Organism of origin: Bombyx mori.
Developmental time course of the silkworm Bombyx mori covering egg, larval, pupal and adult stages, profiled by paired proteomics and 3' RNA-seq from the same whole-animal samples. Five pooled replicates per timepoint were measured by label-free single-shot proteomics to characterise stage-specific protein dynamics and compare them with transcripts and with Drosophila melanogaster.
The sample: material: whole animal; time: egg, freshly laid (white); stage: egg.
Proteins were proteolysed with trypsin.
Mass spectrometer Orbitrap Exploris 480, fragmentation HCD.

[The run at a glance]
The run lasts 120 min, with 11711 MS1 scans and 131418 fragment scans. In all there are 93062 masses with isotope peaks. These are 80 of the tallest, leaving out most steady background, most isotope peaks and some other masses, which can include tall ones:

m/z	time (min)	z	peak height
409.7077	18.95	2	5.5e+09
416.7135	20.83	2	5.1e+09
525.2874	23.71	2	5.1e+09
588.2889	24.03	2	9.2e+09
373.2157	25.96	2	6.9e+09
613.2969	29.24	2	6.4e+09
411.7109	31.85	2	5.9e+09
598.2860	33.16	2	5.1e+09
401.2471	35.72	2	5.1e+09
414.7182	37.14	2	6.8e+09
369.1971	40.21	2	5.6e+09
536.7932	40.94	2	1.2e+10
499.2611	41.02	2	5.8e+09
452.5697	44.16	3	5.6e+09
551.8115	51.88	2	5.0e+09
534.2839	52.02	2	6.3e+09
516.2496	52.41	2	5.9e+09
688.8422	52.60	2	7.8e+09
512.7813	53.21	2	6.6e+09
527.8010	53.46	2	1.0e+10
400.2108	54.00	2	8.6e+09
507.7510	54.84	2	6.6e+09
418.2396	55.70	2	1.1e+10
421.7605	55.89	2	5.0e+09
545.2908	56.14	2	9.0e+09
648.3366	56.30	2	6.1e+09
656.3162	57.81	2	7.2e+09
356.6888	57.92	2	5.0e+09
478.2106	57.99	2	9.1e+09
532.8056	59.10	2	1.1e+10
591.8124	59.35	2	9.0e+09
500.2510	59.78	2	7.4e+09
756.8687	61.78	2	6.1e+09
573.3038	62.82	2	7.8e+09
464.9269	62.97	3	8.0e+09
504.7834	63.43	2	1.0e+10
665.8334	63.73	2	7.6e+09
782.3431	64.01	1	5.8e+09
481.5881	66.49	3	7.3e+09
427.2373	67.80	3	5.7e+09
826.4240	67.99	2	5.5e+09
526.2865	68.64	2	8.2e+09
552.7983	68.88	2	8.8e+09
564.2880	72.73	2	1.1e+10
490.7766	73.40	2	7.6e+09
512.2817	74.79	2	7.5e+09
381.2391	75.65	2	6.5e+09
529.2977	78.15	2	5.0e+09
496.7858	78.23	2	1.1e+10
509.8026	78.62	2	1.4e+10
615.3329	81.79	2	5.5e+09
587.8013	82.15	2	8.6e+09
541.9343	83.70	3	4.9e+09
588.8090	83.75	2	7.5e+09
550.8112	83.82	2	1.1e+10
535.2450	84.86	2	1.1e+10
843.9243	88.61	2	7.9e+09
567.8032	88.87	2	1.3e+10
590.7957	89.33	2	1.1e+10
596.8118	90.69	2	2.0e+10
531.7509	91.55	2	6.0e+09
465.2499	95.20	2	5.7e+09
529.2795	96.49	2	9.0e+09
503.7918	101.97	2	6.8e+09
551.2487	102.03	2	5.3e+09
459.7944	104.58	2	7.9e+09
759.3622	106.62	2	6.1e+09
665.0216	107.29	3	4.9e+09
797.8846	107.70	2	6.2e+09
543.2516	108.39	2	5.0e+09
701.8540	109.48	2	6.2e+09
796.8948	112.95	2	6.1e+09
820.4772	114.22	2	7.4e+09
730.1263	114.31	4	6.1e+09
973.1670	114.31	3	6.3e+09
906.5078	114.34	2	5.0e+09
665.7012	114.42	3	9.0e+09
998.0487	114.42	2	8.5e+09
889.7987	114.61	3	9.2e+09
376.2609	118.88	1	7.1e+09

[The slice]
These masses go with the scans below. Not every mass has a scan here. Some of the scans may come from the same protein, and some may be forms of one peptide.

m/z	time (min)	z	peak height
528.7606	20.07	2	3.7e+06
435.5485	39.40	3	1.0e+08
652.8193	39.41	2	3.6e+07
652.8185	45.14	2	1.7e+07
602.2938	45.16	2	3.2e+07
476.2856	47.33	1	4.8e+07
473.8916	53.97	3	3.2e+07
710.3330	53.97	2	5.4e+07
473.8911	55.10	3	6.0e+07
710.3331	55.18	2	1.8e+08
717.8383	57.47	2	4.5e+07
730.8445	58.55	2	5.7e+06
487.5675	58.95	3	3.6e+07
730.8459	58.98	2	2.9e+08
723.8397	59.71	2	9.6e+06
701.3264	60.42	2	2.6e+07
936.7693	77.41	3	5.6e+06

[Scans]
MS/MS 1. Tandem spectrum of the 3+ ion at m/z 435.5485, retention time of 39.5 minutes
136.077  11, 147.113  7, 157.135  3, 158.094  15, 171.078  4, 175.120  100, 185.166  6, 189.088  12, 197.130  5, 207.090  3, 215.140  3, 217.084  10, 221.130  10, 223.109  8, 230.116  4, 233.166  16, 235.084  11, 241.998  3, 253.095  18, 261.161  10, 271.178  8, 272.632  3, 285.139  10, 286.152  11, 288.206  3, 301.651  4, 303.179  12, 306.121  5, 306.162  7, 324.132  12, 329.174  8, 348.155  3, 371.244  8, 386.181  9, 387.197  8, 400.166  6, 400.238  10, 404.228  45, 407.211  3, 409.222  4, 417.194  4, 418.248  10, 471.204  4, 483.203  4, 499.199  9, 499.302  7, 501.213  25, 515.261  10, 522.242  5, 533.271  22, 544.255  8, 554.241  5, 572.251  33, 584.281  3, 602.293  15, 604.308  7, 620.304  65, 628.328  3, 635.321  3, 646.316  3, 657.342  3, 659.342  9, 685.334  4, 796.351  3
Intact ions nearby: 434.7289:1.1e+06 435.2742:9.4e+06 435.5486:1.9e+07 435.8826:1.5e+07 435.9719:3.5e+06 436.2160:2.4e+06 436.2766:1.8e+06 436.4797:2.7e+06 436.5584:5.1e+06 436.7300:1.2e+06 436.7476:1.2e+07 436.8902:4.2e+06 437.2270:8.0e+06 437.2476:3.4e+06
Top candidate: TFHDAISETQR
Assignment confidence: confident, 99%
Could also be: none
Source protein: Egg-specific protein (693022, Q17219)
Fragment matches:
136.077  11 (n/a), 147.113  7 (n/a), 157.135  3 (n/a), 158.094  15 (y1-NH3), 171.078  4 (n/a), 175.120  100 (y1), 185.166  6 (n/a), 189.088  12 (SE-CO internal), 197.130  5 (n/a), 207.090  3 (n/a), 215.140  3 (n/a), 217.084  10 (SE internal), 221.130  10 (a2), 223.109  8 (n/a), 230.116  4 (TQ internal), 233.166  16 (n/a), 235.084  11 (n/a), 241.998  3 (n/a), 253.095  18 (HD internal), 261.161  10 (n/a), 271.178  8 (n/a), 272.632  3 (n/a), 285.139  10 (FH internal), 286.152  11 (y2-NH3), 288.206  3 (n/a), 301.651  4 (y5-H2O++), 303.179  12 (y2), 306.121  5 (n/a), 306.162  7 (n/a), 324.132  12 (HDA internal), 329.174  8 (n/a), 348.155  3 (n/a), 371.244  8 (n/a), 386.181  9 (b3), 387.197  8 (y3-NH3), 400.166  6 (FHD internal), 400.238  10 (n/a), 404.228  45 (y3), 407.211  3 (n/a), 409.222  4 (n/a), 417.194  4 (n/a), 418.248  10 (n/a), 471.204  4 (FHDA internal), 483.203  4 (b4-H2O), 499.199  9 (n/a), 499.302  7 (n/a), 501.213  25 (b4), 515.261  10 (y4-H2O), 522.242  5 (n/a), 533.271  22 (y4), 544.255  8 (a5), 554.241  5 (b5-H2O), 572.251  33 (b5), 584.281  3 (n/a), 602.293  15 (y10++), 604.308  7 (n/a), 620.304  65 (y5), 628.328  3 (n/a), 635.321  3 (n/a), 646.316  3 (n/a), 657.342  3 (a6), 659.342  9 (n/a), 685.334  4 (b6), 796.351  3 (n/a)

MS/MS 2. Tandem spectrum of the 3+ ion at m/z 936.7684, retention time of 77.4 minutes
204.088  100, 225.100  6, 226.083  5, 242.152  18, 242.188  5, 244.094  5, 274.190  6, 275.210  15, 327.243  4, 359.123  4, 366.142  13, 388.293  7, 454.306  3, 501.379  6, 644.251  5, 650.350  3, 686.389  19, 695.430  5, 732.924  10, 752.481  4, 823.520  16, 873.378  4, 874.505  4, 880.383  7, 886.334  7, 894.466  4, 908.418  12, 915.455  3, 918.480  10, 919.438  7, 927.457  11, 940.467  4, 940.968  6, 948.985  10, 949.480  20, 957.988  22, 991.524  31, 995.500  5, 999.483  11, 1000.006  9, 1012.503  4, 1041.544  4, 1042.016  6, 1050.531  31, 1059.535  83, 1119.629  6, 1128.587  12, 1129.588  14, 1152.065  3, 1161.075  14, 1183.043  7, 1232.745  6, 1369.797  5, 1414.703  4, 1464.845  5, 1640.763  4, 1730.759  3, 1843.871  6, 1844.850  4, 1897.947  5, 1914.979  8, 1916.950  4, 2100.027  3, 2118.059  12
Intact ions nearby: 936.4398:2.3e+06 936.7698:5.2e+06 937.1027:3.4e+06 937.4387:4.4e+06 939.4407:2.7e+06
Top candidate: ENNEDFHLN[Glycan:HexNAc2Hex3]ATELLKK picked at isotope +1
Assignment confidence: probable, 90%
Could also be: none
Source protein: Egg-specific protein (693022, Q17219)
Fragment matches:
204.088  100 (HexNAc), 225.100  6 (n/a), 226.083  5 (b2-H2O), 242.152  18 (n/a), 242.188  5 (LK internal), 244.094  5 (b2), 274.190  6 (n/a), 275.210  15 (y2), 327.243  4 (n/a), 359.123  4 (NED internal), 366.142  13 (HexHexNAc), 388.293  7 (y3), 454.306  3 (n/a), 501.379  6 (y4), 644.251  5 (n/a), 650.350  3 (n/a), 686.389  19 (n/a), 695.430  5 (n/a), 732.924  10 (n/a), 752.481  4 (n/a), 823.520  16 (n/a), 873.378  4 (n/a), 874.505  4 (n/a), 880.383  7 (n/a), 886.334  7 (b7), 894.466  4 (n/a), 908.418  12 (n/a), 915.455  3 (n/a), 918.480  10 (n/a), 919.438  7 (n/a), 927.457  11 (n/a), 940.467  4 (n/a), 940.968  6 (n/a), 948.985  10 (n/a), 949.480  20 (n/a), 957.988  22 (Y0++), 991.524  31 (n/a), 995.500  5 (n/a), 999.483  11 (n/a), 1000.006  9 (n/a), 1012.503  4 (n/a), 1041.544  4 (n/a), 1042.016  6 (n/a), 1050.531  31 (n/a), 1059.535  83 (Y1++), 1119.629  6 (n/a), 1128.587  12 (n/a), 1129.588  14 (n/a), 1152.065  3 (n/a), 1161.075  14 (Y2++), 1183.043  7 (n/a), 1232.745  6 (n/a), 1369.797  5 (n/a), 1414.703  4 (n/a), 1464.845  5 (n/a), 1640.763  4 (b14), 1730.759  3 (n/a), 1843.871  6 (n/a), 1844.850  4 (n/a), 1897.947  5 (n/a), 1914.979  8 (Y0), 1916.950  4 (n/a), 2100.027  3 (n/a), 2118.059  12 (Y1)

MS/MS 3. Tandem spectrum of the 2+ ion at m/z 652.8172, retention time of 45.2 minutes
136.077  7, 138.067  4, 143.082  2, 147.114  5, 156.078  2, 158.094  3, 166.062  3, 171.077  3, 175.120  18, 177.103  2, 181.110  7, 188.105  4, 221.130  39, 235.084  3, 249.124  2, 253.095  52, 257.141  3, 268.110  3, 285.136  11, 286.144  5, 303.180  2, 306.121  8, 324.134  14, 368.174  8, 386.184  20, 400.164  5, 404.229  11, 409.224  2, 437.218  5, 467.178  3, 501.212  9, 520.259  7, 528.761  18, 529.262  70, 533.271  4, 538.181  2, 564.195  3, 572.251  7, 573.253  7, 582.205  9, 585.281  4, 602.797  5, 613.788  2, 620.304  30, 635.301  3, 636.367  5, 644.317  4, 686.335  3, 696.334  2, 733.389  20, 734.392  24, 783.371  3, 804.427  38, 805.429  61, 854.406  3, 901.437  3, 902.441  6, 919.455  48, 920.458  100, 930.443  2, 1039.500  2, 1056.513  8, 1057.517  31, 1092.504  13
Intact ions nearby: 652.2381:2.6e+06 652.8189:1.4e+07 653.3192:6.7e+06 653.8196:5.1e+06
The same neutral mass as scan 1, in a different charge state, but 6 min later. Recurring here: scan 1's b3, b4, b5, y1, y2, y3, y4 and y5.
Top candidate: TFHDAISETQR
Assignment confidence: confident, 99%
Could also be: none
Source protein: Egg-specific protein (693022, Q17219)
Fragment matches:
136.077  7 (n/a), 138.067  4 (n/a), 143.082  2 (n/a), 147.114  5 (n/a), 156.078  2 (n/a), 158.094  3 (y1-NH3), 166.062  3 (n/a), 171.077  3 (n/a), 175.120  18 (y1), 177.103  2 (n/a), 181.110  7 (n/a), 188.105  4 (n/a), 221.130  39 (a2), 235.084  3 (n/a), 249.124  2 (b2), 253.095  52 (n/a), 257.141  3 (n/a), 268.110  3 (n/a), 285.136  11 (n/a), 286.144  5 (n/a), 303.180  2 (y2), 306.121  8 (n/a), 324.134  14 (HDA internal), 368.174  8 (b3-H2O), 386.184  20 (b3), 400.164  5 (FHD internal), 404.229  11 (y3), 409.224  2 (n/a), 437.218  5 (HDAI internal), 467.178  3 (n/a), 501.212  9 (b4), 520.259  7 (n/a), 528.761  18 (y9++), 529.262  70 (n/a), 533.271  4 (y4), 538.181  2 (n/a), 564.195  3 (n/a), 572.251  7 (b5), 573.253  7 (n/a), 582.205  9 (n/a), 585.281  4 (n/a), 602.797  5 (n/a), 613.788  2 (n/a), 620.304  30 (y5), 635.301  3 (n/a), 636.367  5 (n/a), 644.317  4 (n/a), 686.335  3 (n/a), 696.334  2 (n/a), 733.389  20 (y6), 734.392  24 (n/a), 783.371  3 (n/a), 804.427  38 (y7), 805.429  61 (n/a), 854.406  3 (n/a), 901.437  3 (y8-H2O), 902.441  6 (n/a), 919.455  48 (y8), 920.458  100 (n/a), 930.443  2 (n/a), 1039.500  2 (n/a), 1056.513  8 (y9), 1057.517  31 (n/a), 1092.504  13 (n/a)

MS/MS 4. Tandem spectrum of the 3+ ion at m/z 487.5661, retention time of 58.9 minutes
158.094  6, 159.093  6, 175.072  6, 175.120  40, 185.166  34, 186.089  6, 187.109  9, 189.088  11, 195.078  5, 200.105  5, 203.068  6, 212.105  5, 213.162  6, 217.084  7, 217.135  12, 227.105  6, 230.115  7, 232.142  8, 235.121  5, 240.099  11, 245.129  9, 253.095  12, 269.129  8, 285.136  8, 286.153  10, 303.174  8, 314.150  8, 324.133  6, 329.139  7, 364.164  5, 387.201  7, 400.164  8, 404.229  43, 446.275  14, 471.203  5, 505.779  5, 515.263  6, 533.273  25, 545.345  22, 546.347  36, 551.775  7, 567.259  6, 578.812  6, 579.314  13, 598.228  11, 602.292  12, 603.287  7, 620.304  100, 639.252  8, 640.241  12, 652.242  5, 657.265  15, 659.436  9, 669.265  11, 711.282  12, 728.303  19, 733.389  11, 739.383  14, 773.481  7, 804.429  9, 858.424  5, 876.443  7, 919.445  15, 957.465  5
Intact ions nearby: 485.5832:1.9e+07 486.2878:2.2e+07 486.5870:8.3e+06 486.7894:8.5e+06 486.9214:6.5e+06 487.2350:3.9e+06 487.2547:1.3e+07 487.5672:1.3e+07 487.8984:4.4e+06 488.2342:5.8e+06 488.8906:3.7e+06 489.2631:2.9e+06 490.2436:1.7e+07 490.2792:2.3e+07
Against scan 1, the neutral mass is about 156.05 Da heavier. Shared peaks include that scan's y1, y3, y4, y5 and y10++. Moved by the same mass: that scan's b4 to 657.265 (b5 here), b5 to 728.303 (b6 here).
Top candidate: [Acetyl]-NTFHDAISETQR
Assignment confidence: probable, 85%
Could also be: none
Source protein: Egg-specific protein (693022, Q17219)
Fragment matches:
158.094  6 (y1-NH3), 159.093  6 (n/a), 175.072  6 (n/a), 175.120  40 (y1), 185.166  34 (n/a), 186.089  6 (n/a), 187.109  9 (n/a), 189.088  11 (SE-CO internal), 195.078  5 (n/a), 200.105  5 (n/a), 203.068  6 (n/a), 212.105  5 (n/a), 213.162  6 (n/a), 217.084  7 (SE internal), 217.135  12 (n/a), 227.105  6 (n/a), 230.115  7 (a2), 232.142  8 (n/a), 235.121  5 (n/a), 240.099  11 (b2-H2O), 245.129  9 (n/a), 253.095  12 (HD internal), 269.129  8 (n/a), 285.136  8 (FH internal), 286.153  10 (y2-NH3), 303.174  8 (n/a), 314.150  8 (n/a), 324.133  6 (HDA internal), 329.139  7 (b5++), 364.164  5 (n/a), 387.201  7 (y3-NH3), 400.164  8 (FHD internal), 404.229  43 (y3), 446.275  14 (n/a), 471.203  5 (FHDA internal), 505.779  5 (n/a), 515.263  6 (y4-H2O), 533.273  25 (y4), 545.345  22 (n/a), 546.347  36 (n/a), 551.775  7 (n/a), 567.259  6 (n/a), 578.812  6 (n/a), 579.314  13 (n/a), 598.228  11 (n/a), 602.292  12 (y10++), 603.287  7 (y5-NH3), 620.304  100 (y5), 639.252  8 (b5-H2O), 640.241  12 (b5-NH3), 652.242  5 (n/a), 657.265  15 (b5), 659.436  9 (n/a), 669.265  11 (n/a), 711.282  12 (b6-NH3), 728.303  19 (b6), 733.389  11 (y6), 739.383  14 (n/a), 773.481  7 (n/a), 804.429  9 (y7), 858.424  5 (n/a), 876.443  7 (n/a), 919.445  15 (y8), 957.465  5 (n/a)

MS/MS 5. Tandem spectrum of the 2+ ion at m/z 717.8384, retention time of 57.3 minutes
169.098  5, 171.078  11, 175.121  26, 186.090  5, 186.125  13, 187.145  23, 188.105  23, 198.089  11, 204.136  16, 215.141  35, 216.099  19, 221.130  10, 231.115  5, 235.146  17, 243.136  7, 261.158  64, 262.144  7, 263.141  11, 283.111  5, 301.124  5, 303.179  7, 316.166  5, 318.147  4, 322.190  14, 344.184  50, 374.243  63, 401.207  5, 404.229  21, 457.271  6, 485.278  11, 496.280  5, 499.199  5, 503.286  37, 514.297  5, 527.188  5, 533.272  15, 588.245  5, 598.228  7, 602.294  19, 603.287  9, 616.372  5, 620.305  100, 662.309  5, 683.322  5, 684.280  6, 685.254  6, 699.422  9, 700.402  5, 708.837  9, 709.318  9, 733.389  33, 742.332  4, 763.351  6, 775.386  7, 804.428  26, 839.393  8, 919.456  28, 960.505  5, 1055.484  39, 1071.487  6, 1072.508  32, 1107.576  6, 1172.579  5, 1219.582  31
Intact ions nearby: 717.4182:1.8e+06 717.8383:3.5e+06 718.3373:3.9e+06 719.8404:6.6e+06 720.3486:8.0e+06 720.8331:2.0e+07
Relative to scan 4, the neutral mass is about 26.01 Da lighter. Recurring here: scan 4's y1, y3, y4, y5, y6, y7 and y8.
Top candidate: NTFH[Oxidation]DAISETQR
Assignment confidence: probable, 90%
Could also be: none
Source protein: Egg-specific protein (693022, Q17219)
Fragment matches:
169.098  5 (n/a), 171.078  11 (n/a), 175.121  26 (y1), 186.090  5 (n/a), 186.125  13 (n/a), 187.145  23 (n/a), 188.105  23 (a2), 198.089  11 (b2-H2O), 204.136  16 (n/a), 215.141  35 (n/a), 216.099  19 (b2), 221.130  10 (n/a), 231.115  5 (n/a), 235.146  17 (n/a), 243.136  7 (n/a), 261.158  64 (n/a), 262.144  7 (n/a), 263.141  11 (n/a), 283.111  5 (n/a), 301.124  5 (n/a), 303.179  7 (y2), 316.166  5 (n/a), 318.147  4 (n/a), 322.190  14 (n/a), 344.184  50 (n/a), 374.243  63 (n/a), 401.207  5 (AISE internal), 404.229  21 (y3), 457.271  6 (n/a), 485.278  11 (n/a), 496.280  5 (n/a), 499.199  5 (b4-NH3), 503.286  37 (n/a), 514.297  5 (n/a), 527.188  5 (n/a), 533.272  15 (y4), 588.245  5 (n/a), 598.228  7 (n/a), 602.294  19 (y5-H2O), 603.287  9 (n/a), 616.372  5 (n/a), 620.305  100 (y5), 662.309  5 (n/a), 683.322  5 (n/a), 684.280  6 (b6-H2O), 685.254  6 (n/a), 699.422  9 (n/a), 700.402  5 (n/a), 708.837  9 (precursor-H2O++), 709.318  9 (n/a), 733.389  33 (y6), 742.332  4 (n/a), 763.351  6 (n/a), 775.386  7 (n/a), 804.428  26 (y7), 839.393  8 (n/a), 919.456  28 (y8), 960.505  5 (n/a), 1055.484  39 (y9-NH3), 1071.487  6 (n/a), 1072.508  32 (y9), 1107.576  6 (n/a), 1172.579  5 (n/a), 1219.582  31 (y10)

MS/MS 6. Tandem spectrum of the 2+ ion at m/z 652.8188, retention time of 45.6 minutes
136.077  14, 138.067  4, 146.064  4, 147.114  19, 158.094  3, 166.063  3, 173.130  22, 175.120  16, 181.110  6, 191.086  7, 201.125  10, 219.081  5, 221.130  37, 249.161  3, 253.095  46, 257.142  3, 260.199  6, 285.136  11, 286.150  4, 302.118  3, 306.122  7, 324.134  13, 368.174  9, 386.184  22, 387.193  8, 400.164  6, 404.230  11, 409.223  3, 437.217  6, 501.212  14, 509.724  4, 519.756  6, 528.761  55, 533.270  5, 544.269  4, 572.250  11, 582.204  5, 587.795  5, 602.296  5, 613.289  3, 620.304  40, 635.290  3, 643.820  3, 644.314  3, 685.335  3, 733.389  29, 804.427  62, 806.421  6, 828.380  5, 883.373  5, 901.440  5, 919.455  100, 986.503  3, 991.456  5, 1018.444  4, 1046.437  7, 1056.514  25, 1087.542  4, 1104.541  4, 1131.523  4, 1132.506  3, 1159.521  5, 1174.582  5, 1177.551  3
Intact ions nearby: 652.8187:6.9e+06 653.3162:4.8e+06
Same neutral mass as scan 1, in a different charge state, but 6 min later. The peaks in common include scan 1's b4, b5, b6, y1, y3, y4, y5 and y10++.
Top candidate: TFHDAISETQR
Assignment confidence: confident, 99%
Could also be: none
Source protein: Egg-specific protein (693022, Q17219)
Fragment matches:
136.077  14 (n/a), 138.067  4 (n/a), 146.064  4 (n/a), 147.114  19 (n/a), 158.094  3 (y1-NH3), 166.063  3 (n/a), 173.130  22 (IS-CO internal), 175.120  16 (y1), 181.110  6 (n/a), 191.086  7 (n/a), 201.125  10 (IS internal), 219.081  5 (n/a), 221.130  37 (a2), 249.161  3 (n/a), 253.095  46 (HD internal), 257.142  3 (FH-CO internal), 260.199  6 (n/a), 285.136  11 (FH internal), 286.150  4 (y2-NH3), 302.118  3 (n/a), 306.122  7 (n/a), 324.134  13 (HDA internal), 368.174  9 (b3-H2O), 386.184  22 (b3), 387.193  8 (DAIS internal), 400.164  6 (FHD internal), 404.230  11 (y3), 409.223  3 (n/a), 437.217  6 (HDAI internal), 501.212  14 (b4), 509.724  4 (n/a), 519.756  6 (y9-H2O++), 528.761  55 (y9++), 533.270  5 (y4), 544.269  4 (n/a), 572.250  11 (b5), 582.204  5 (n/a), 587.795  5 (n/a), 602.296  5 (y10++), 613.289  3 (n/a), 620.304  40 (y5), 635.290  3 (n/a), 643.820  3 (precursor-H2O++), 644.314  3 (n/a), 685.335  3 (b6), 733.389  29 (y6), 804.427  62 (y7), 806.421  6 (n/a), 828.380  5 (n/a), 883.373  5 (n/a), 901.440  5 (y8-H2O), 919.455  100 (y8), 986.503  3 (n/a), 991.456  5 (n/a), 1018.444  4 (n/a), 1046.437  7 (n/a), 1056.514  25 (y9), 1087.542  4 (n/a), 1104.541  4 (n/a), 1131.523  4 (n/a), 1132.506  3 (n/a), 1159.521  5 (n/a), 1174.582  5 (n/a), 1177.551  3 (n/a)

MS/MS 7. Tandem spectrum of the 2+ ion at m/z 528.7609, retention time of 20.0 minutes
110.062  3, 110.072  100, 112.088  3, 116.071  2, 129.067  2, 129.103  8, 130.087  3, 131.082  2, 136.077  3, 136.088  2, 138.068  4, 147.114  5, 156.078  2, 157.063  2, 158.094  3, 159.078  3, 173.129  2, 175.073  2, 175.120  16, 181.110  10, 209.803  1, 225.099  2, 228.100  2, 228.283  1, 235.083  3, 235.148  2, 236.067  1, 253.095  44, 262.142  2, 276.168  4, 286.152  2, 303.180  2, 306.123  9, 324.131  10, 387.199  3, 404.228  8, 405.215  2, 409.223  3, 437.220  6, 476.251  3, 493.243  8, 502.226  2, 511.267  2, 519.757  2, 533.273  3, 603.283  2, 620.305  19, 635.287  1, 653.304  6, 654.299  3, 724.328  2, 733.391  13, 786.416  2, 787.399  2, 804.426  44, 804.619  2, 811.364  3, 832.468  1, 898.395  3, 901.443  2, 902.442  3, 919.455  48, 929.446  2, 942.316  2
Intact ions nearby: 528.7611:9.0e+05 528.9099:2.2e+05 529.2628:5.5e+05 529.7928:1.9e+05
Against scan 3, the neutral mass is about 248.11 Da lighter. The peaks in common include that scan's y1, y2, y3, y4, y5, y6, y7 and y8. Shifted by that mass: scan 3's b4 to 253.095 (b2 here), b5 to 324.131 (b3 here).
Top candidate: HDAISETQR
Assignment confidence: confident, 99%
Could also be: none
Source protein: Egg-specific protein (693022, Q17219)
Fragment matches:
110.062  3 (n/a), 110.072  100 (imm(H)), 112.088  3 (imm(R-NH3)), 116.071  2 (n/a), 129.067  2 (n/a), 129.103  8 (n/a), 130.087  3 (n/a), 131.082  2 (n/a), 136.077  3 (n/a), 136.088  2 (n/a), 138.068  4 (n/a), 147.114  5 (n/a), 156.078  2 (n/a), 157.063  2 (n/a), 158.094  3 (y1-NH3), 159.078  3 (n/a), 173.129  2 (n/a), 175.073  2 (n/a), 175.120  16 (y1), 181.110  10 (n/a), 209.803  1 (n/a), 225.099  2 (a2), 228.100  2 (n/a), 228.283  1 (n/a), 235.083  3 (b2-H2O), 235.148  2 (n/a), 236.067  1 (n/a), 253.095  44 (b2), 262.142  2 (n/a), 276.168  4 (n/a), 286.152  2 (y2-NH3), 303.180  2 (y2), 306.123  9 (b3-H2O), 324.131  10 (b3), 387.199  3 (y3-NH3), 404.228  8 (y3), 405.215  2 (n/a), 409.223  3 (a4), 437.220  6 (b4), 476.251  3 (n/a), 493.243  8 (n/a), 502.226  2 (n/a), 511.267  2 (n/a), 519.757  2 (precursor-H2O++), 533.273  3 (y4), 603.283  2 (y5-NH3), 620.305  19 (y5), 635.287  1 (b6-H2O), 653.304  6 (n/a), 654.299  3 (n/a), 724.328  2 (n/a), 733.391  13 (y6), 786.416  2 (y7-H2O), 787.399  2 (y7-NH3), 804.426  44 (y7), 804.619  2 (n/a), 811.364  3 (n/a), 832.468  1 (n/a), 898.395  3 (n/a), 901.443  2 (y8-H2O), 902.442  3 (n/a), 919.455  48 (y8), 929.446  2 (n/a), 942.316  2 (n/a)

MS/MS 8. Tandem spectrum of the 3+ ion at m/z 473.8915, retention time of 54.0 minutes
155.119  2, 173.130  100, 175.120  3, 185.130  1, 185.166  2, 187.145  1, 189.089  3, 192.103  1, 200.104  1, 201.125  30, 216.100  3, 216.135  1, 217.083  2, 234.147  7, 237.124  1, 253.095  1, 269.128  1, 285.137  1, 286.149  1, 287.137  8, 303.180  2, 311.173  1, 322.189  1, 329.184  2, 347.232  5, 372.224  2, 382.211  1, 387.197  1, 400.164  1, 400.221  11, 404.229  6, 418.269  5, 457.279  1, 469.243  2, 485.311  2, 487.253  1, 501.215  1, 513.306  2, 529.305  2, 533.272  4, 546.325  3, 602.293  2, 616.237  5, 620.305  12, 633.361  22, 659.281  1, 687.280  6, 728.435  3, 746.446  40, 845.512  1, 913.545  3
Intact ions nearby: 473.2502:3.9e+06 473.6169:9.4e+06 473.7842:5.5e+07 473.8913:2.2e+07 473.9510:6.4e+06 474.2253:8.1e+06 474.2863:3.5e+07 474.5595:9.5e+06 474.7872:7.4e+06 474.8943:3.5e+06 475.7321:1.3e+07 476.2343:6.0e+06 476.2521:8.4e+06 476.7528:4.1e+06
Relative to scan 5, this peptide measures about 15.01 Da lighter. Recurring here: that scan's y1, y2, y3, y4 and y5.
Top candidate: N[Deamidated]TFHDAISETQR
Assignment confidence: probable, 85%
Could also be: none
Source protein: Egg-specific protein (693022, Q17219)
Fragment matches:
155.119  2 (n/a), 173.130  100 (n/a), 175.120  3 (y1), 185.130  1 (n/a), 185.166  2 (n/a), 187.145  1 (n/a), 189.089  3 (a2), 192.103  1 (n/a), 200.104  1 (n/a), 201.125  30 (n/a), 216.100  3 (n/a), 216.135  1 (n/a), 217.083  2 (b2), 234.147  7 (n/a), 237.124  1 (n/a), 253.095  1 (n/a), 269.128  1 (n/a), 285.137  1 (n/a), 286.149  1 (y2-NH3), 287.137  8 (n/a), 303.180  2 (y2), 311.173  1 (n/a), 322.189  1 (n/a), 329.184  2 (n/a), 347.232  5 (n/a), 372.224  2 (n/a), 382.211  1 (n/a), 387.197  1 (y3-NH3), 400.164  1 (n/a), 400.221  11 (n/a), 404.229  6 (y3), 418.269  5 (n/a), 457.279  1 (n/a), 469.243  2 (n/a), 485.311  2 (n/a), 487.253  1 (n/a), 501.215  1 (b4), 513.306  2 (n/a), 529.305  2 (n/a), 533.272  4 (y4), 546.325  3 (n/a), 602.293  2 (y10++), 616.237  5 (b5), 620.305  12 (y5), 633.361  22 (n/a), 659.281  1 (a6), 687.280  6 (b6), 728.435  3 (n/a), 746.446  40 (n/a), 845.512  1 (n/a), 913.545  3 (n/a)

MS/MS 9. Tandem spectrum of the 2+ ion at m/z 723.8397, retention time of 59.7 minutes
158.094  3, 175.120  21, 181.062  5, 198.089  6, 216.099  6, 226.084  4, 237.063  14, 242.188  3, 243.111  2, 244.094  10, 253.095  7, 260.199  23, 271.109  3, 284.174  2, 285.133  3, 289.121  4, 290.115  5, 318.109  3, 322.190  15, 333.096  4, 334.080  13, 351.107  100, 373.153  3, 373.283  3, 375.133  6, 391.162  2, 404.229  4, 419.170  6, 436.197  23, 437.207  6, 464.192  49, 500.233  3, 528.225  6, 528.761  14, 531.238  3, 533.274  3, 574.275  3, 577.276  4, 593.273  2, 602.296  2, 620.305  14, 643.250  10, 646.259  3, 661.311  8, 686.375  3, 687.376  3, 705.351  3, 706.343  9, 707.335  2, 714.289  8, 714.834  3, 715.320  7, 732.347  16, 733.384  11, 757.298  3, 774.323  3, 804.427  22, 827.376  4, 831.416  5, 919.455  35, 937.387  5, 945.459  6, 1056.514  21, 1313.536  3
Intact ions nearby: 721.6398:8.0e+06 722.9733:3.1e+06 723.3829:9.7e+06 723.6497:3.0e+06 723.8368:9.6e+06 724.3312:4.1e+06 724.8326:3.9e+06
Compared with scan 5, the neutral mass is about 12.00 Da heavier. Recurring here: scan 5's y1, y3, y4, y5, y6, y7 and y8.
Top candidate: [Formyl]-NTFHDAISETQR
Assignment confidence: likely, 70%
Could also be: NT[Formyl]FHDAISETQR, unlikely, 15%
Same sequence; the site is what is uncertain.
Source protein: Egg-specific protein (693022, Q17219)
Fragment matches, assuming the first:
158.094  3 (y1-NH3), 175.120  21 (y1), 181.062  5 (n/a), 198.089  6 (n/a), 216.099  6 (a2), 226.084  4 (b2-H2O), 237.063  14 (n/a), 242.188  3 (n/a), 243.111  2 (n/a), 244.094  10 (b2), 253.095  7 (n/a), 260.199  23 (n/a), 271.109  3 (n/a), 284.174  2 (n/a), 285.133  3 (n/a), 289.121  4 (n/a), 290.115  5 (n/a), 318.109  3 (n/a), 322.190  15 (n/a), 333.096  4 (n/a), 334.080  13 (n/a), 351.107  100 (n/a), 373.153  3 (b3-H2O), 373.283  3 (n/a), 375.133  6 (n/a), 391.162  2 (b3), 404.229  4 (y3), 419.170  6 (n/a), 436.197  23 (n/a), 437.207  6 (n/a), 464.192  49 (n/a), 500.233  3 (n/a), 528.225  6 (b4), 528.761  14 (y9++), 531.238  3 (n/a), 533.274  3 (y4), 574.275  3 (n/a), 577.276  4 (n/a), 593.273  2 (n/a), 602.296  2 (y10++), 620.305  14 (y5), 643.250  10 (b5), 646.259  3 (n/a), 661.311  8 (n/a), 686.375  3 (n/a), 687.376  3 (n/a), 705.351  3 (n/a), 706.343  9 (n/a), 707.335  2 (n/a), 714.289  8 (b6), 714.834  3 (precursor-H2O++), 715.320  7 (precursor-NH3++), 732.347  16 (n/a), 733.384  11 (y6), 757.298  3 (n/a), 774.323  3 (n/a), 804.427  22 (y7), 827.376  4 (b7), 831.416  5 (n/a), 919.455  35 (y8), 937.387  5 (n/a), 945.459  6 (n/a), 1056.514  21 (y9), 1313.536  3 (n/a)

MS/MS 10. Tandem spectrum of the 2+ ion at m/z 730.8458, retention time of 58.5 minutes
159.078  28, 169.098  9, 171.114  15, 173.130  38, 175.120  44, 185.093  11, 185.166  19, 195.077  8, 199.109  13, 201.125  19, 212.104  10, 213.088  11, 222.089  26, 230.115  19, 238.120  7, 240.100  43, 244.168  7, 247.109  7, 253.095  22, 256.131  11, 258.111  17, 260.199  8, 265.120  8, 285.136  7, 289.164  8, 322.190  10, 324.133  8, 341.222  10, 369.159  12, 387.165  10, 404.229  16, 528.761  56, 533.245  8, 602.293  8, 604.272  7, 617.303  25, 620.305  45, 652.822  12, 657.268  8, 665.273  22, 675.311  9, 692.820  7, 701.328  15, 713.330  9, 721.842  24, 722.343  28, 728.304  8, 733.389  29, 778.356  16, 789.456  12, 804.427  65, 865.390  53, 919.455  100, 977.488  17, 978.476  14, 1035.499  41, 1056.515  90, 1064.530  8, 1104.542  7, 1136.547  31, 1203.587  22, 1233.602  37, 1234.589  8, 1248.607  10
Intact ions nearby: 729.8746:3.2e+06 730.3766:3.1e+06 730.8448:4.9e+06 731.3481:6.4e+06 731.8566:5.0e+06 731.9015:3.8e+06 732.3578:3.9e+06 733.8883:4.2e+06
Same neutral mass as scan 4, at another charge and at about the same time. Shared peaks include that scan's b6, y1, y3, y5, y6, y7, y8 and y10++.
Top candidate: [Acetyl]-NTFHDAISETQR
Assignment confidence: probable, 85%
Could also be: none
Source protein: Egg-specific protein (693022, Q17219)
Fragment matches:
159.078  28 (n/a), 169.098  9 (n/a), 171.114  15 (n/a), 173.130  38 (IS-CO internal), 175.120  44 (y1), 185.093  11 (n/a), 185.166  19 (n/a), 195.077  8 (n/a), 199.109  13 (n/a), 201.125  19 (IS internal), 212.104  10 (n/a), 213.088  11 (n/a), 222.089  26 (n/a), 230.115  19 (a2), 238.120  7 (n/a), 240.100  43 (b2-H2O), 244.168  7 (n/a), 247.109  7 (n/a), 253.095  22 (HD internal), 256.131  11 (n/a), 258.111  17 (b2), 260.199  8 (n/a), 265.120  8 (n/a), 285.136  7 (FH internal), 289.164  8 (n/a), 322.190  10 (n/a), 324.133  8 (HDA internal), 341.222  10 (n/a), 369.159  12 (n/a), 387.165  10 (b3-H2O), 404.229  16 (y3), 528.761  56 (y9++), 533.245  8 (n/a), 602.293  8 (y10++), 604.272  7 (n/a), 617.303  25 (n/a), 620.305  45 (y5), 652.822  12 (y11++), 657.268  8 (b5), 665.273  22 (n/a), 675.311  9 (n/a), 692.820  7 (n/a), 701.328  15 (n/a), 713.330  9 (n/a), 721.842  24 (precursor-H2O++), 722.343  28 (precursor-H2O++ 13C), 728.304  8 (b6), 733.389  29 (y6), 778.356  16 (n/a), 789.456  12 (n/a), 804.427  65 (y7), 865.390  53 (n/a), 919.455  100 (y8), 977.488  17 (n/a), 978.476  14 (n/a), 1035.499  41 (n/a), 1056.515  90 (y9), 1064.530  8 (n/a), 1104.542  7 (n/a), 1136.547  31 (n/a), 1203.587  22 (y10), 1233.602  37 (n/a), 1234.589  8 (n/a), 1248.607  10 (n/a)

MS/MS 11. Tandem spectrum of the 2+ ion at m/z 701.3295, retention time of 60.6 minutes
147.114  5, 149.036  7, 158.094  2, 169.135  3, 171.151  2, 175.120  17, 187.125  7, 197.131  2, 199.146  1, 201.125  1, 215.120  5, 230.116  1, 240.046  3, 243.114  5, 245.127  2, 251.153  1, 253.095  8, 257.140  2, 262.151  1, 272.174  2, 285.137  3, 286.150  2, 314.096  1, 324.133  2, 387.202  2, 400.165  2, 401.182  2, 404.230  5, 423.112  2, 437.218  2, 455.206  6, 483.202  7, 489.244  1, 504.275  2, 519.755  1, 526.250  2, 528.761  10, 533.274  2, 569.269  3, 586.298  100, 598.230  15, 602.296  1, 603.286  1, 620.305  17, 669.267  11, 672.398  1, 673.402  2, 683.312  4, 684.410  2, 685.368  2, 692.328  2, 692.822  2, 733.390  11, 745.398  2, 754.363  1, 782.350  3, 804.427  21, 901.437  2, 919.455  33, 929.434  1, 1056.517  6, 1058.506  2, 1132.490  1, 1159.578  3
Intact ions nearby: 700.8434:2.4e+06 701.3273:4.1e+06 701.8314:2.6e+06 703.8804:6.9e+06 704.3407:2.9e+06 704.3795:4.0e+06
Compared with scan 8, the neutral mass is about 18.01 Da lighter. The peaks in common include that scan's y1, y3, y4, y5 and y10++. Moved by the same mass: that scan's b4 to 483.202, b5 to 598.230, b6 to 669.267.
Top candidate: N[Ammonia-loss]TFHDAISETQR
Assignment confidence: likely, 75%
Could also be: none
Source protein: Egg-specific protein (693022, Q17219), if the peptide is right
Fragment matches:
147.114  5 (n/a), 149.036  7 (n/a), 158.094  2 (y1-NH3), 169.135  3 (n/a), 171.151  2 (n/a), 175.120  17 (y1), 187.125  7 (n/a), 197.131  2 (n/a), 199.146  1 (n/a), 201.125  1 (IS internal), 215.120  5 (n/a), 230.116  1 (TQ internal), 240.046  3 (n/a), 243.114  5 (n/a), 245.127  2 (n/a), 251.153  1 (n/a), 253.095  8 (HD internal), 257.140  2 (FH-CO internal), 262.151  1 (n/a), 272.174  2 (n/a), 285.137  3 (FH internal), 286.150  2 (y2-NH3), 314.096  1 (n/a), 324.133  2 (HDA internal), 387.202  2 (y3-NH3), 400.165  2 (FHD internal), 401.182  2 (n/a), 404.230  5 (y3), 423.112  2 (n/a), 437.218  2 (HDAI internal), 455.206  6 (a4), 483.202  7 (b4), 489.244  1 (n/a), 504.275  2 (n/a), 519.755  1 (y9-H2O++), 526.250  2 (n/a), 528.761  10 (y9++), 533.274  2 (y4), 569.269  3 (n/a), 586.298  100 (n/a), 598.230  15 (b5), 602.296  1 (y10++), 603.286  1 (n/a), 620.305  17 (y5), 669.267  11 (b6), 672.398  1 (n/a), 673.402  2 (n/a), 683.312  4 (n/a), 684.410  2 (n/a), 685.368  2 (n/a), 692.328  2 (precursor-H2O++), 692.822  2 (precursor-NH3++), 733.390  11 (y6), 745.398  2 (n/a), 754.363  1 (a7), 782.350  3 (b7), 804.427  21 (y7), 901.437  2 (y8-H2O), 919.455  33 (y8), 929.434  1 (n/a), 1056.517  6 (y9), 1058.506  2 (n/a), 1132.490  1 (n/a), 1159.578  3 (n/a)

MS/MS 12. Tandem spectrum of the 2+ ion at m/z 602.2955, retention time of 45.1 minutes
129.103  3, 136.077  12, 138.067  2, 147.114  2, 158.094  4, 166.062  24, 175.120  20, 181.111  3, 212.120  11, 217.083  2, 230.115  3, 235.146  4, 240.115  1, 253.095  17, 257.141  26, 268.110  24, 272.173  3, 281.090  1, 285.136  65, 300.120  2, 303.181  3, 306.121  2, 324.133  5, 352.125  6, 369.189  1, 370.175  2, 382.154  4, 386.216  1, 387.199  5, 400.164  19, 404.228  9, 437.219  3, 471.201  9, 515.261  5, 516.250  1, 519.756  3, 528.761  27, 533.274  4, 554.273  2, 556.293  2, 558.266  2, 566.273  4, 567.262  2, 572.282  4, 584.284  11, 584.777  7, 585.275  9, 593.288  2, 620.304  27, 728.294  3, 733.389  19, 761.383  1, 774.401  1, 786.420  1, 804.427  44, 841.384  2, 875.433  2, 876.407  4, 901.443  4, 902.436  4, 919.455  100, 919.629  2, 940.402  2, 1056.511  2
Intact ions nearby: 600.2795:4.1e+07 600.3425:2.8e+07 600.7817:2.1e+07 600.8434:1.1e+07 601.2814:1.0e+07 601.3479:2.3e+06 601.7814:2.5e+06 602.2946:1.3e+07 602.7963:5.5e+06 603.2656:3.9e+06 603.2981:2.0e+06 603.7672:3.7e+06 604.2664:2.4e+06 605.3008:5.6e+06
Compared with scan 3, the neutral mass is about 101.04 Da lighter. The two peak together, so the shorter may have broken off the longer in the ion source. Shared peaks include scan 3's y3, y4, y5, y6, y7, y8, y9 and y9++. Moved by the same mass: scan 3's b3 to 285.136 (b2 here), b4 to 400.164 (b3 here), b5 to 471.201 (b4 here).
Top candidate: FHDAISETQR
Assignment confidence: confident, 99%
Could also be: none
Source protein: Egg-specific protein (693022, Q17219)
Fragment matches:
129.103  3 (n/a), 136.077  12 (n/a), 138.067  2 (n/a), 147.114  2 (n/a), 158.094  4 (y1-NH3), 166.062  24 (n/a), 175.120  20 (y1), 181.111  3 (n/a), 212.120  11 (n/a), 217.083  2 (SE internal), 230.115  3 (TQ internal), 235.146  4 (n/a), 240.115  1 (n/a), 253.095  17 (HD internal), 257.141  26 (a2), 268.110  24 (n/a), 272.173  3 (n/a), 281.090  1 (n/a), 285.136  65 (b2), 300.120  2 (n/a), 303.181  3 (y2), 306.121  2 (n/a), 324.133  5 (HDA internal), 352.125  6 (n/a), 369.189  1 (n/a), 370.175  2 (n/a), 382.154  4 (b3-H2O), 386.216  1 (y3-H2O), 387.199  5 (y3-NH3), 400.164  19 (b3), 404.228  9 (y3), 437.219  3 (HDAI internal), 471.201  9 (b4), 515.261  5 (y4-H2O), 516.250  1 (y4-NH3), 519.756  3 (y9-H2O++), 528.761  27 (y9++), 533.274  4 (y4), 554.273  2 (n/a), 556.293  2 (a5), 558.266  2 (n/a), 566.273  4 (b5-H2O), 567.262  2 (n/a), 572.282  4 (n/a), 584.284  11 (b5), 584.777  7 (n/a), 585.275  9 (n/a), 593.288  2 (precursor-H2O++), 620.304  27 (y5), 728.294  3 (n/a), 733.389  19 (y6), 761.383  1 (n/a), 774.401  1 (n/a), 786.420  1 (y7-H2O), 804.427  44 (y7), 841.384  2 (n/a), 875.433  2 (n/a), 876.407  4 (n/a), 901.443  4 (y8-H2O), 902.436  4 (y8-NH3), 919.455  100 (y8), 919.629  2 (n/a), 940.402  2 (n/a), 1056.511  2 (y9)

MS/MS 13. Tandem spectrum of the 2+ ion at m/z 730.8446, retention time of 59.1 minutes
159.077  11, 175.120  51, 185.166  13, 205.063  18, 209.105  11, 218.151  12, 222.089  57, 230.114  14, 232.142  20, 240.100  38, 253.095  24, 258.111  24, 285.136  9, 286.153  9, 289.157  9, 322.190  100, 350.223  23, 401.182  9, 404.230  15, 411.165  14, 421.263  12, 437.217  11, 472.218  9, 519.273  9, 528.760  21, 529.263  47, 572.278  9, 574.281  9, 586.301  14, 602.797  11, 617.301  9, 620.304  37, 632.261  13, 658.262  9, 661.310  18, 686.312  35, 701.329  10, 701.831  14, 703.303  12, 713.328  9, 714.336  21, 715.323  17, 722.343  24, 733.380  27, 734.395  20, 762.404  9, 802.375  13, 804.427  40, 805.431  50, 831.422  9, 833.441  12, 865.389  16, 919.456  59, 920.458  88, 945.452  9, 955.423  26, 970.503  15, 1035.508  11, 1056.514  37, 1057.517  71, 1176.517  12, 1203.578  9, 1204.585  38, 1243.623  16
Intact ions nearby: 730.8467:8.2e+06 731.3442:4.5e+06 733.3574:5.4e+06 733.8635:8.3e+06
The same neutral mass as scan 4, in a different charge state and at about the same time. Recurring here: scan 4's y1, y3, y5, y7 and y8.
Top candidate: [Acetyl]-NTFHDAISETQR
Assignment confidence: probable, 85%
Could also be: none
Source protein: Egg-specific protein (693022, Q17219)
Fragment matches:
159.077  11 (n/a), 175.120  51 (y1), 185.166  13 (n/a), 205.063  18 (n/a), 209.105  11 (n/a), 218.151  12 (n/a), 222.089  57 (n/a), 230.114  14 (a2), 232.142  20 (n/a), 240.100  38 (b2-H2O), 253.095  24 (n/a), 258.111  24 (b2), 285.136  9 (n/a), 286.153  9 (y2-NH3), 289.157  9 (n/a), 322.190  100 (n/a), 350.223  23 (n/a), 401.182  9 (n/a), 404.230  15 (y3), 411.165  14 (n/a), 421.263  12 (n/a), 437.217  11 (HDAI internal), 472.218  9 (n/a), 519.273  9 (n/a), 528.760  21 (y9++), 529.263  47 (n/a), 572.278  9 (n/a), 574.281  9 (n/a), 586.301  14 (n/a), 602.797  11 (n/a), 617.301  9 (n/a), 620.304  37 (y5), 632.261  13 (n/a), 658.262  9 (n/a), 661.310  18 (n/a), 686.312  35 (n/a), 701.329  10 (n/a), 701.831  14 (n/a), 703.303  12 (n/a), 713.328  9 (n/a), 714.336  21 (n/a), 715.323  17 (n/a), 722.343  24 (n/a), 733.380  27 (n/a), 734.395  20 (n/a), 762.404  9 (n/a), 802.375  13 (n/a), 804.427  40 (y7), 805.431  50 (n/a), 831.422  9 (n/a), 833.441  12 (n/a), 865.389  16 (n/a), 919.456  59 (y8), 920.458  88 (n/a), 945.452  9 (n/a), 955.423  26 (n/a), 970.503  15 (n/a), 1035.508  11 (n/a), 1056.514  37 (y9), 1057.517  71 (n/a), 1176.517  12 (n/a), 1203.578  9 (y10), 1204.585  38 (n/a), 1243.623  16 (n/a)

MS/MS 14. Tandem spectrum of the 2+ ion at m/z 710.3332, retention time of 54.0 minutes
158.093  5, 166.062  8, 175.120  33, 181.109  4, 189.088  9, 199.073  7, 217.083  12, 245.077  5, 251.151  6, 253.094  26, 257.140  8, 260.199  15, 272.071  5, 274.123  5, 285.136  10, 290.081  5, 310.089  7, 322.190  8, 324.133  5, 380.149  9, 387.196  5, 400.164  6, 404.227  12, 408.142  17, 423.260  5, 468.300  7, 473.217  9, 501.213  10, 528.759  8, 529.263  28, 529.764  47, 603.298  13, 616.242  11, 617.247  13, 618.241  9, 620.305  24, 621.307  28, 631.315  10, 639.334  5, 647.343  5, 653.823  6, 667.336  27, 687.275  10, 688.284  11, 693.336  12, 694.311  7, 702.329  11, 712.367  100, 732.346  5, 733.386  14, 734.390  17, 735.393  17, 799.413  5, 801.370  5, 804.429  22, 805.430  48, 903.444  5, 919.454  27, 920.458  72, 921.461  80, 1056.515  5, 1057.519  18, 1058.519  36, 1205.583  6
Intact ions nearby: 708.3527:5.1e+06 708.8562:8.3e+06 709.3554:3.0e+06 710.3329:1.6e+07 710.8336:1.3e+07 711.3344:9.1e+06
Same neutral mass as scan 8, at another charge and at about the same time. The peaks in common include scan 8's b2, b4, b5, b6, y1, y3 and y5.
Top candidate: N[Deamidated]TFHDAISETQR
Assignment confidence: confident, 98%
Could also be: none
Source protein: Egg-specific protein (693022, Q17219)
Fragment matches:
158.093  5 (y1-NH3), 166.062  8 (n/a), 175.120  33 (y1), 181.109  4 (n/a), 189.088  9 (a2), 199.073  7 (b2-H2O), 217.083  12 (b2), 245.077  5 (n/a), 251.151  6 (n/a), 253.094  26 (n/a), 257.140  8 (n/a), 260.199  15 (n/a), 272.071  5 (n/a), 274.123  5 (n/a), 285.136  10 (n/a), 290.081  5 (n/a), 310.089  7 (n/a), 322.190  8 (n/a), 324.133  5 (HDA internal), 380.149  9 (n/a), 387.196  5 (y3-NH3), 400.164  6 (FHD internal), 404.227  12 (y3), 408.142  17 (n/a), 423.260  5 (n/a), 468.300  7 (n/a), 473.217  9 (a4), 501.213  10 (b4), 528.759  8 (y9++), 529.263  28 (n/a), 529.764  47 (n/a), 603.298  13 (n/a), 616.242  11 (b5), 617.247  13 (n/a), 618.241  9 (n/a), 620.305  24 (y5), 621.307  28 (n/a), 631.315  10 (n/a), 639.334  5 (n/a), 647.343  5 (n/a), 653.823  6 (n/a), 667.336  27 (n/a), 687.275  10 (b6), 688.284  11 (n/a), 693.336  12 (n/a), 694.311  7 (n/a), 702.329  11 (n/a), 712.367  100 (n/a), 732.346  5 (n/a), 733.386  14 (y6), 734.390  17 (n/a), 735.393  17 (n/a), 799.413  5 (n/a), 801.370  5 (n/a), 804.429  22 (y7), 805.430  48 (n/a), 903.444  5 (n/a), 919.454  27 (y8), 920.458  72 (n/a), 921.461  80 (n/a), 1056.515  5 (y9), 1057.519  18 (n/a), 1058.519  36 (n/a), 1205.583  6 (n/a)

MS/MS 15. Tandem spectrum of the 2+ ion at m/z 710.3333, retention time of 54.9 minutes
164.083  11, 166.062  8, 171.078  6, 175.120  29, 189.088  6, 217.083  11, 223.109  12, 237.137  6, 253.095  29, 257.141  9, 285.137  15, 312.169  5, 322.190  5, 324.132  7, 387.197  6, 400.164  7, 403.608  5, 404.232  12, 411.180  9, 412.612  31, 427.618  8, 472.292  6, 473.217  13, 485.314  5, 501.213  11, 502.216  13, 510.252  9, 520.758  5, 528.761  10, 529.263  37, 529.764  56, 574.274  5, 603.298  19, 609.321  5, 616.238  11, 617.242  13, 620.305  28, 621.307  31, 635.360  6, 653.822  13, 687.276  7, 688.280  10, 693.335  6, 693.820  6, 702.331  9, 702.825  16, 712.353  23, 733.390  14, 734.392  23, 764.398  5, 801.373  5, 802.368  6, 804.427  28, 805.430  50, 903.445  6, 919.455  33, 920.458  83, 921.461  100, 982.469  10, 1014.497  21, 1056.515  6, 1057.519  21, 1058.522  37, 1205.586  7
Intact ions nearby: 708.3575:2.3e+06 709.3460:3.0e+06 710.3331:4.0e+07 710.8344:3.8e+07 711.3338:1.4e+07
The same precursor as scan 14. Shared peaks include that scan's y1, y3, y5, y6, y7, y8, y9 and y9++.
Top candidate: N[Deamidated]TFHDAISETQR
Assignment confidence: confident, 98%
Could also be: none
Source protein: Egg-specific protein (693022, Q17219)
Fragment matches:
164.083  11 (n/a), 166.062  8 (n/a), 171.078  6 (n/a), 175.120  29 (y1), 189.088  6 (a2), 217.083  11 (b2), 223.109  12 (n/a), 237.137  6 (n/a), 253.095  29 (n/a), 257.141  9 (n/a), 285.137  15 (n/a), 312.169  5 (n/a), 322.190  5 (n/a), 324.132  7 (n/a), 387.197  6 (y3-NH3), 400.164  7 (n/a), 403.608  5 (n/a), 404.232  12 (y3), 411.180  9 (n/a), 412.612  31 (n/a), 427.618  8 (n/a), 472.292  6 (n/a), 473.217  13 (a4), 485.314  5 (n/a), 501.213  11 (b4), 502.216  13 (n/a), 510.252  9 (n/a), 520.758  5 (n/a), 528.761  10 (y9++), 529.263  37 (n/a), 529.764  56 (n/a), 574.274  5 (n/a), 603.298  19 (n/a), 609.321  5 (n/a), 616.238  11 (b5), 617.242  13 (n/a), 620.305  28 (y5), 621.307  31 (n/a), 635.360  6 (n/a), 653.822  13 (n/a), 687.276  7 (b6), 688.280  10 (n/a), 693.335  6 (n/a), 693.820  6 (n/a), 702.331  9 (n/a), 702.825  16 (n/a), 712.353  23 (n/a), 733.390  14 (y6), 734.392  23 (n/a), 764.398  5 (n/a), 801.373  5 (n/a), 802.368  6 (n/a), 804.427  28 (y7), 805.430  50 (n/a), 903.445  6 (n/a), 919.455  33 (y8), 920.458  83 (n/a), 921.461  100 (n/a), 982.469  10 (n/a), 1014.497  21 (n/a), 1056.515  6 (y9), 1057.519  21 (n/a), 1058.522  37 (n/a), 1205.586  7 (n/a)

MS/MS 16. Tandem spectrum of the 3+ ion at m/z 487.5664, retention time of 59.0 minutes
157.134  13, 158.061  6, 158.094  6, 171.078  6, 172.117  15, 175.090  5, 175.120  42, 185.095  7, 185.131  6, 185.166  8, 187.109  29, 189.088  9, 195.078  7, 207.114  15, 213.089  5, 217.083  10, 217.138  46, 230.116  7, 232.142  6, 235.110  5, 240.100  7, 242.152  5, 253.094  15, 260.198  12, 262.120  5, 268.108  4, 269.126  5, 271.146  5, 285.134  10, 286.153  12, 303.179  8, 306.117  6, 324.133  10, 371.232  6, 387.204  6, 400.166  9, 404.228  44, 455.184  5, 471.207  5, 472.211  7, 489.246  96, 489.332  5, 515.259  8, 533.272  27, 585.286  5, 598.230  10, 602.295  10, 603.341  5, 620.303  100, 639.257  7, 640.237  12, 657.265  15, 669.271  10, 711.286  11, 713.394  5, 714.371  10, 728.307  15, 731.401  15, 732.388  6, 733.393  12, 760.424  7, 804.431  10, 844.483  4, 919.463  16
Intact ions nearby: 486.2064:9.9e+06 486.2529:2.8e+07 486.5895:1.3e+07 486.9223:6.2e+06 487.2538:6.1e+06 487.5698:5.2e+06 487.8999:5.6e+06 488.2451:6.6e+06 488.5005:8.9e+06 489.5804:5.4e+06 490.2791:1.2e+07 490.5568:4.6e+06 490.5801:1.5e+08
Same neutral mass as scan 10, in a different charge state. Shared peaks include that scan's b6, y1, y3, y5, y6, y7, y8 and y10++.
Top candidate: [Acetyl]-NTFHDAISETQR
Assignment confidence: probable, 85%
Could also be: none
Source protein: Egg-specific protein (693022, Q17219)
Fragment matches:
157.134  13 (AI-CO internal), 158.061  6 (n/a), 158.094  6 (y1-NH3), 171.078  6 (n/a), 172.117  15 (n/a), 175.090  5 (n/a), 175.120  42 (y1), 185.095  7 (n/a), 185.131  6 (AI internal), 185.166  8 (n/a), 187.109  29 (n/a), 189.088  9 (SE-CO internal), 195.078  7 (n/a), 207.114  15 (n/a), 213.089  5 (n/a), 217.083  10 (SE internal), 217.138  46 (n/a), 230.116  7 (a2), 232.142  6 (n/a), 235.110  5 (n/a), 240.100  7 (b2-H2O), 242.152  5 (n/a), 253.094  15 (HD internal), 260.198  12 (n/a), 262.120  5 (n/a), 268.108  4 (n/a), 269.126  5 (n/a), 271.146  5 (n/a), 285.134  10 (FH internal), 286.153  12 (y2-NH3), 303.179  8 (y2), 306.117  6 (n/a), 324.133  10 (HDA internal), 371.232  6 (n/a), 387.204  6 (y3-NH3), 400.166  9 (FHD internal), 404.228  44 (y3), 455.184  5 (n/a), 471.207  5 (n/a), 472.211  7 (n/a), 489.246  96 (n/a), 489.332  5 (n/a), 515.259  8 (y4-H2O), 533.272  27 (y4), 585.286  5 (n/a), 598.230  10 (n/a), 602.295  10 (y10++), 603.341  5 (n/a), 620.303  100 (y5), 639.257  7 (b5-H2O), 640.237  12 (b5-NH3), 657.265  15 (b5), 669.271  10 (n/a), 711.286  11 (b6-NH3), 713.394  5 (n/a), 714.371  10 (n/a), 728.307  15 (b6), 731.401  15 (n/a), 732.388  6 (n/a), 733.393  12 (y6), 760.424  7 (n/a), 804.431  10 (y7), 844.483  4 (n/a), 919.463  16 (y8)

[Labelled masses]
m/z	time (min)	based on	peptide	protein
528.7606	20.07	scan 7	HDAISETQR	Egg-specific protein (Q17219)
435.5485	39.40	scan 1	TFHDAISETQR	Egg-specific protein (Q17219)
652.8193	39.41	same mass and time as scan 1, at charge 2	TFHDAISETQR	Egg-specific protein (Q17219)
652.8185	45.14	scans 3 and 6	TFHDAISETQR	Egg-specific protein (Q17219)
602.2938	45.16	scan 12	FHDAISETQR	Egg-specific protein (Q17219)
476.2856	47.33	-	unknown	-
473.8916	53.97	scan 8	N[Deamidated]TFHDAISETQR	Egg-specific protein (Q17219)
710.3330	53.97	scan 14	N[Deamidated]TFHDAISETQR	Egg-specific protein (Q17219)
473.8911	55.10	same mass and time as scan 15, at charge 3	N[Deamidated]TFHDAISETQR	Egg-specific protein (Q17219)
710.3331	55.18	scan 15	N[Deamidated]TFHDAISETQR	Egg-specific protein (Q17219)
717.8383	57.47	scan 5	NTFH[Oxidation]DAISETQR	Egg-specific protein (Q17219)
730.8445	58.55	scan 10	[Acetyl]-NTFHDAISETQR	Egg-specific protein (Q17219)
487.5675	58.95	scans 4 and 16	[Acetyl]-NTFHDAISETQR	Egg-specific protein (Q17219)
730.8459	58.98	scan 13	[Acetyl]-NTFHDAISETQR	Egg-specific protein (Q17219)
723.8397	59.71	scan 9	[Formyl]-NTFHDAISETQR (site uncertain)	Egg-specific protein (Q17219)
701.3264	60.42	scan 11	N[Ammonia-loss]TFHDAISETQR (uncertain)	Egg-specific protein (Q17219), if the peptide is right
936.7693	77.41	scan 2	ENNEDFHLN[Glycan:HexNAc2Hex3]ATELLKK picked at isotope +1	Egg-specific protein (Q17219)

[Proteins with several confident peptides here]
- Scans 1, 2, 3, 4, 5, 6, 7, 8, 9, 10, 12, 13, 14, 15 and 16: 5 peptides of Egg-specific protein (693022, Q17219). These scans cover residues 171-198 of its 559 residues. Scan 11 may belong here too.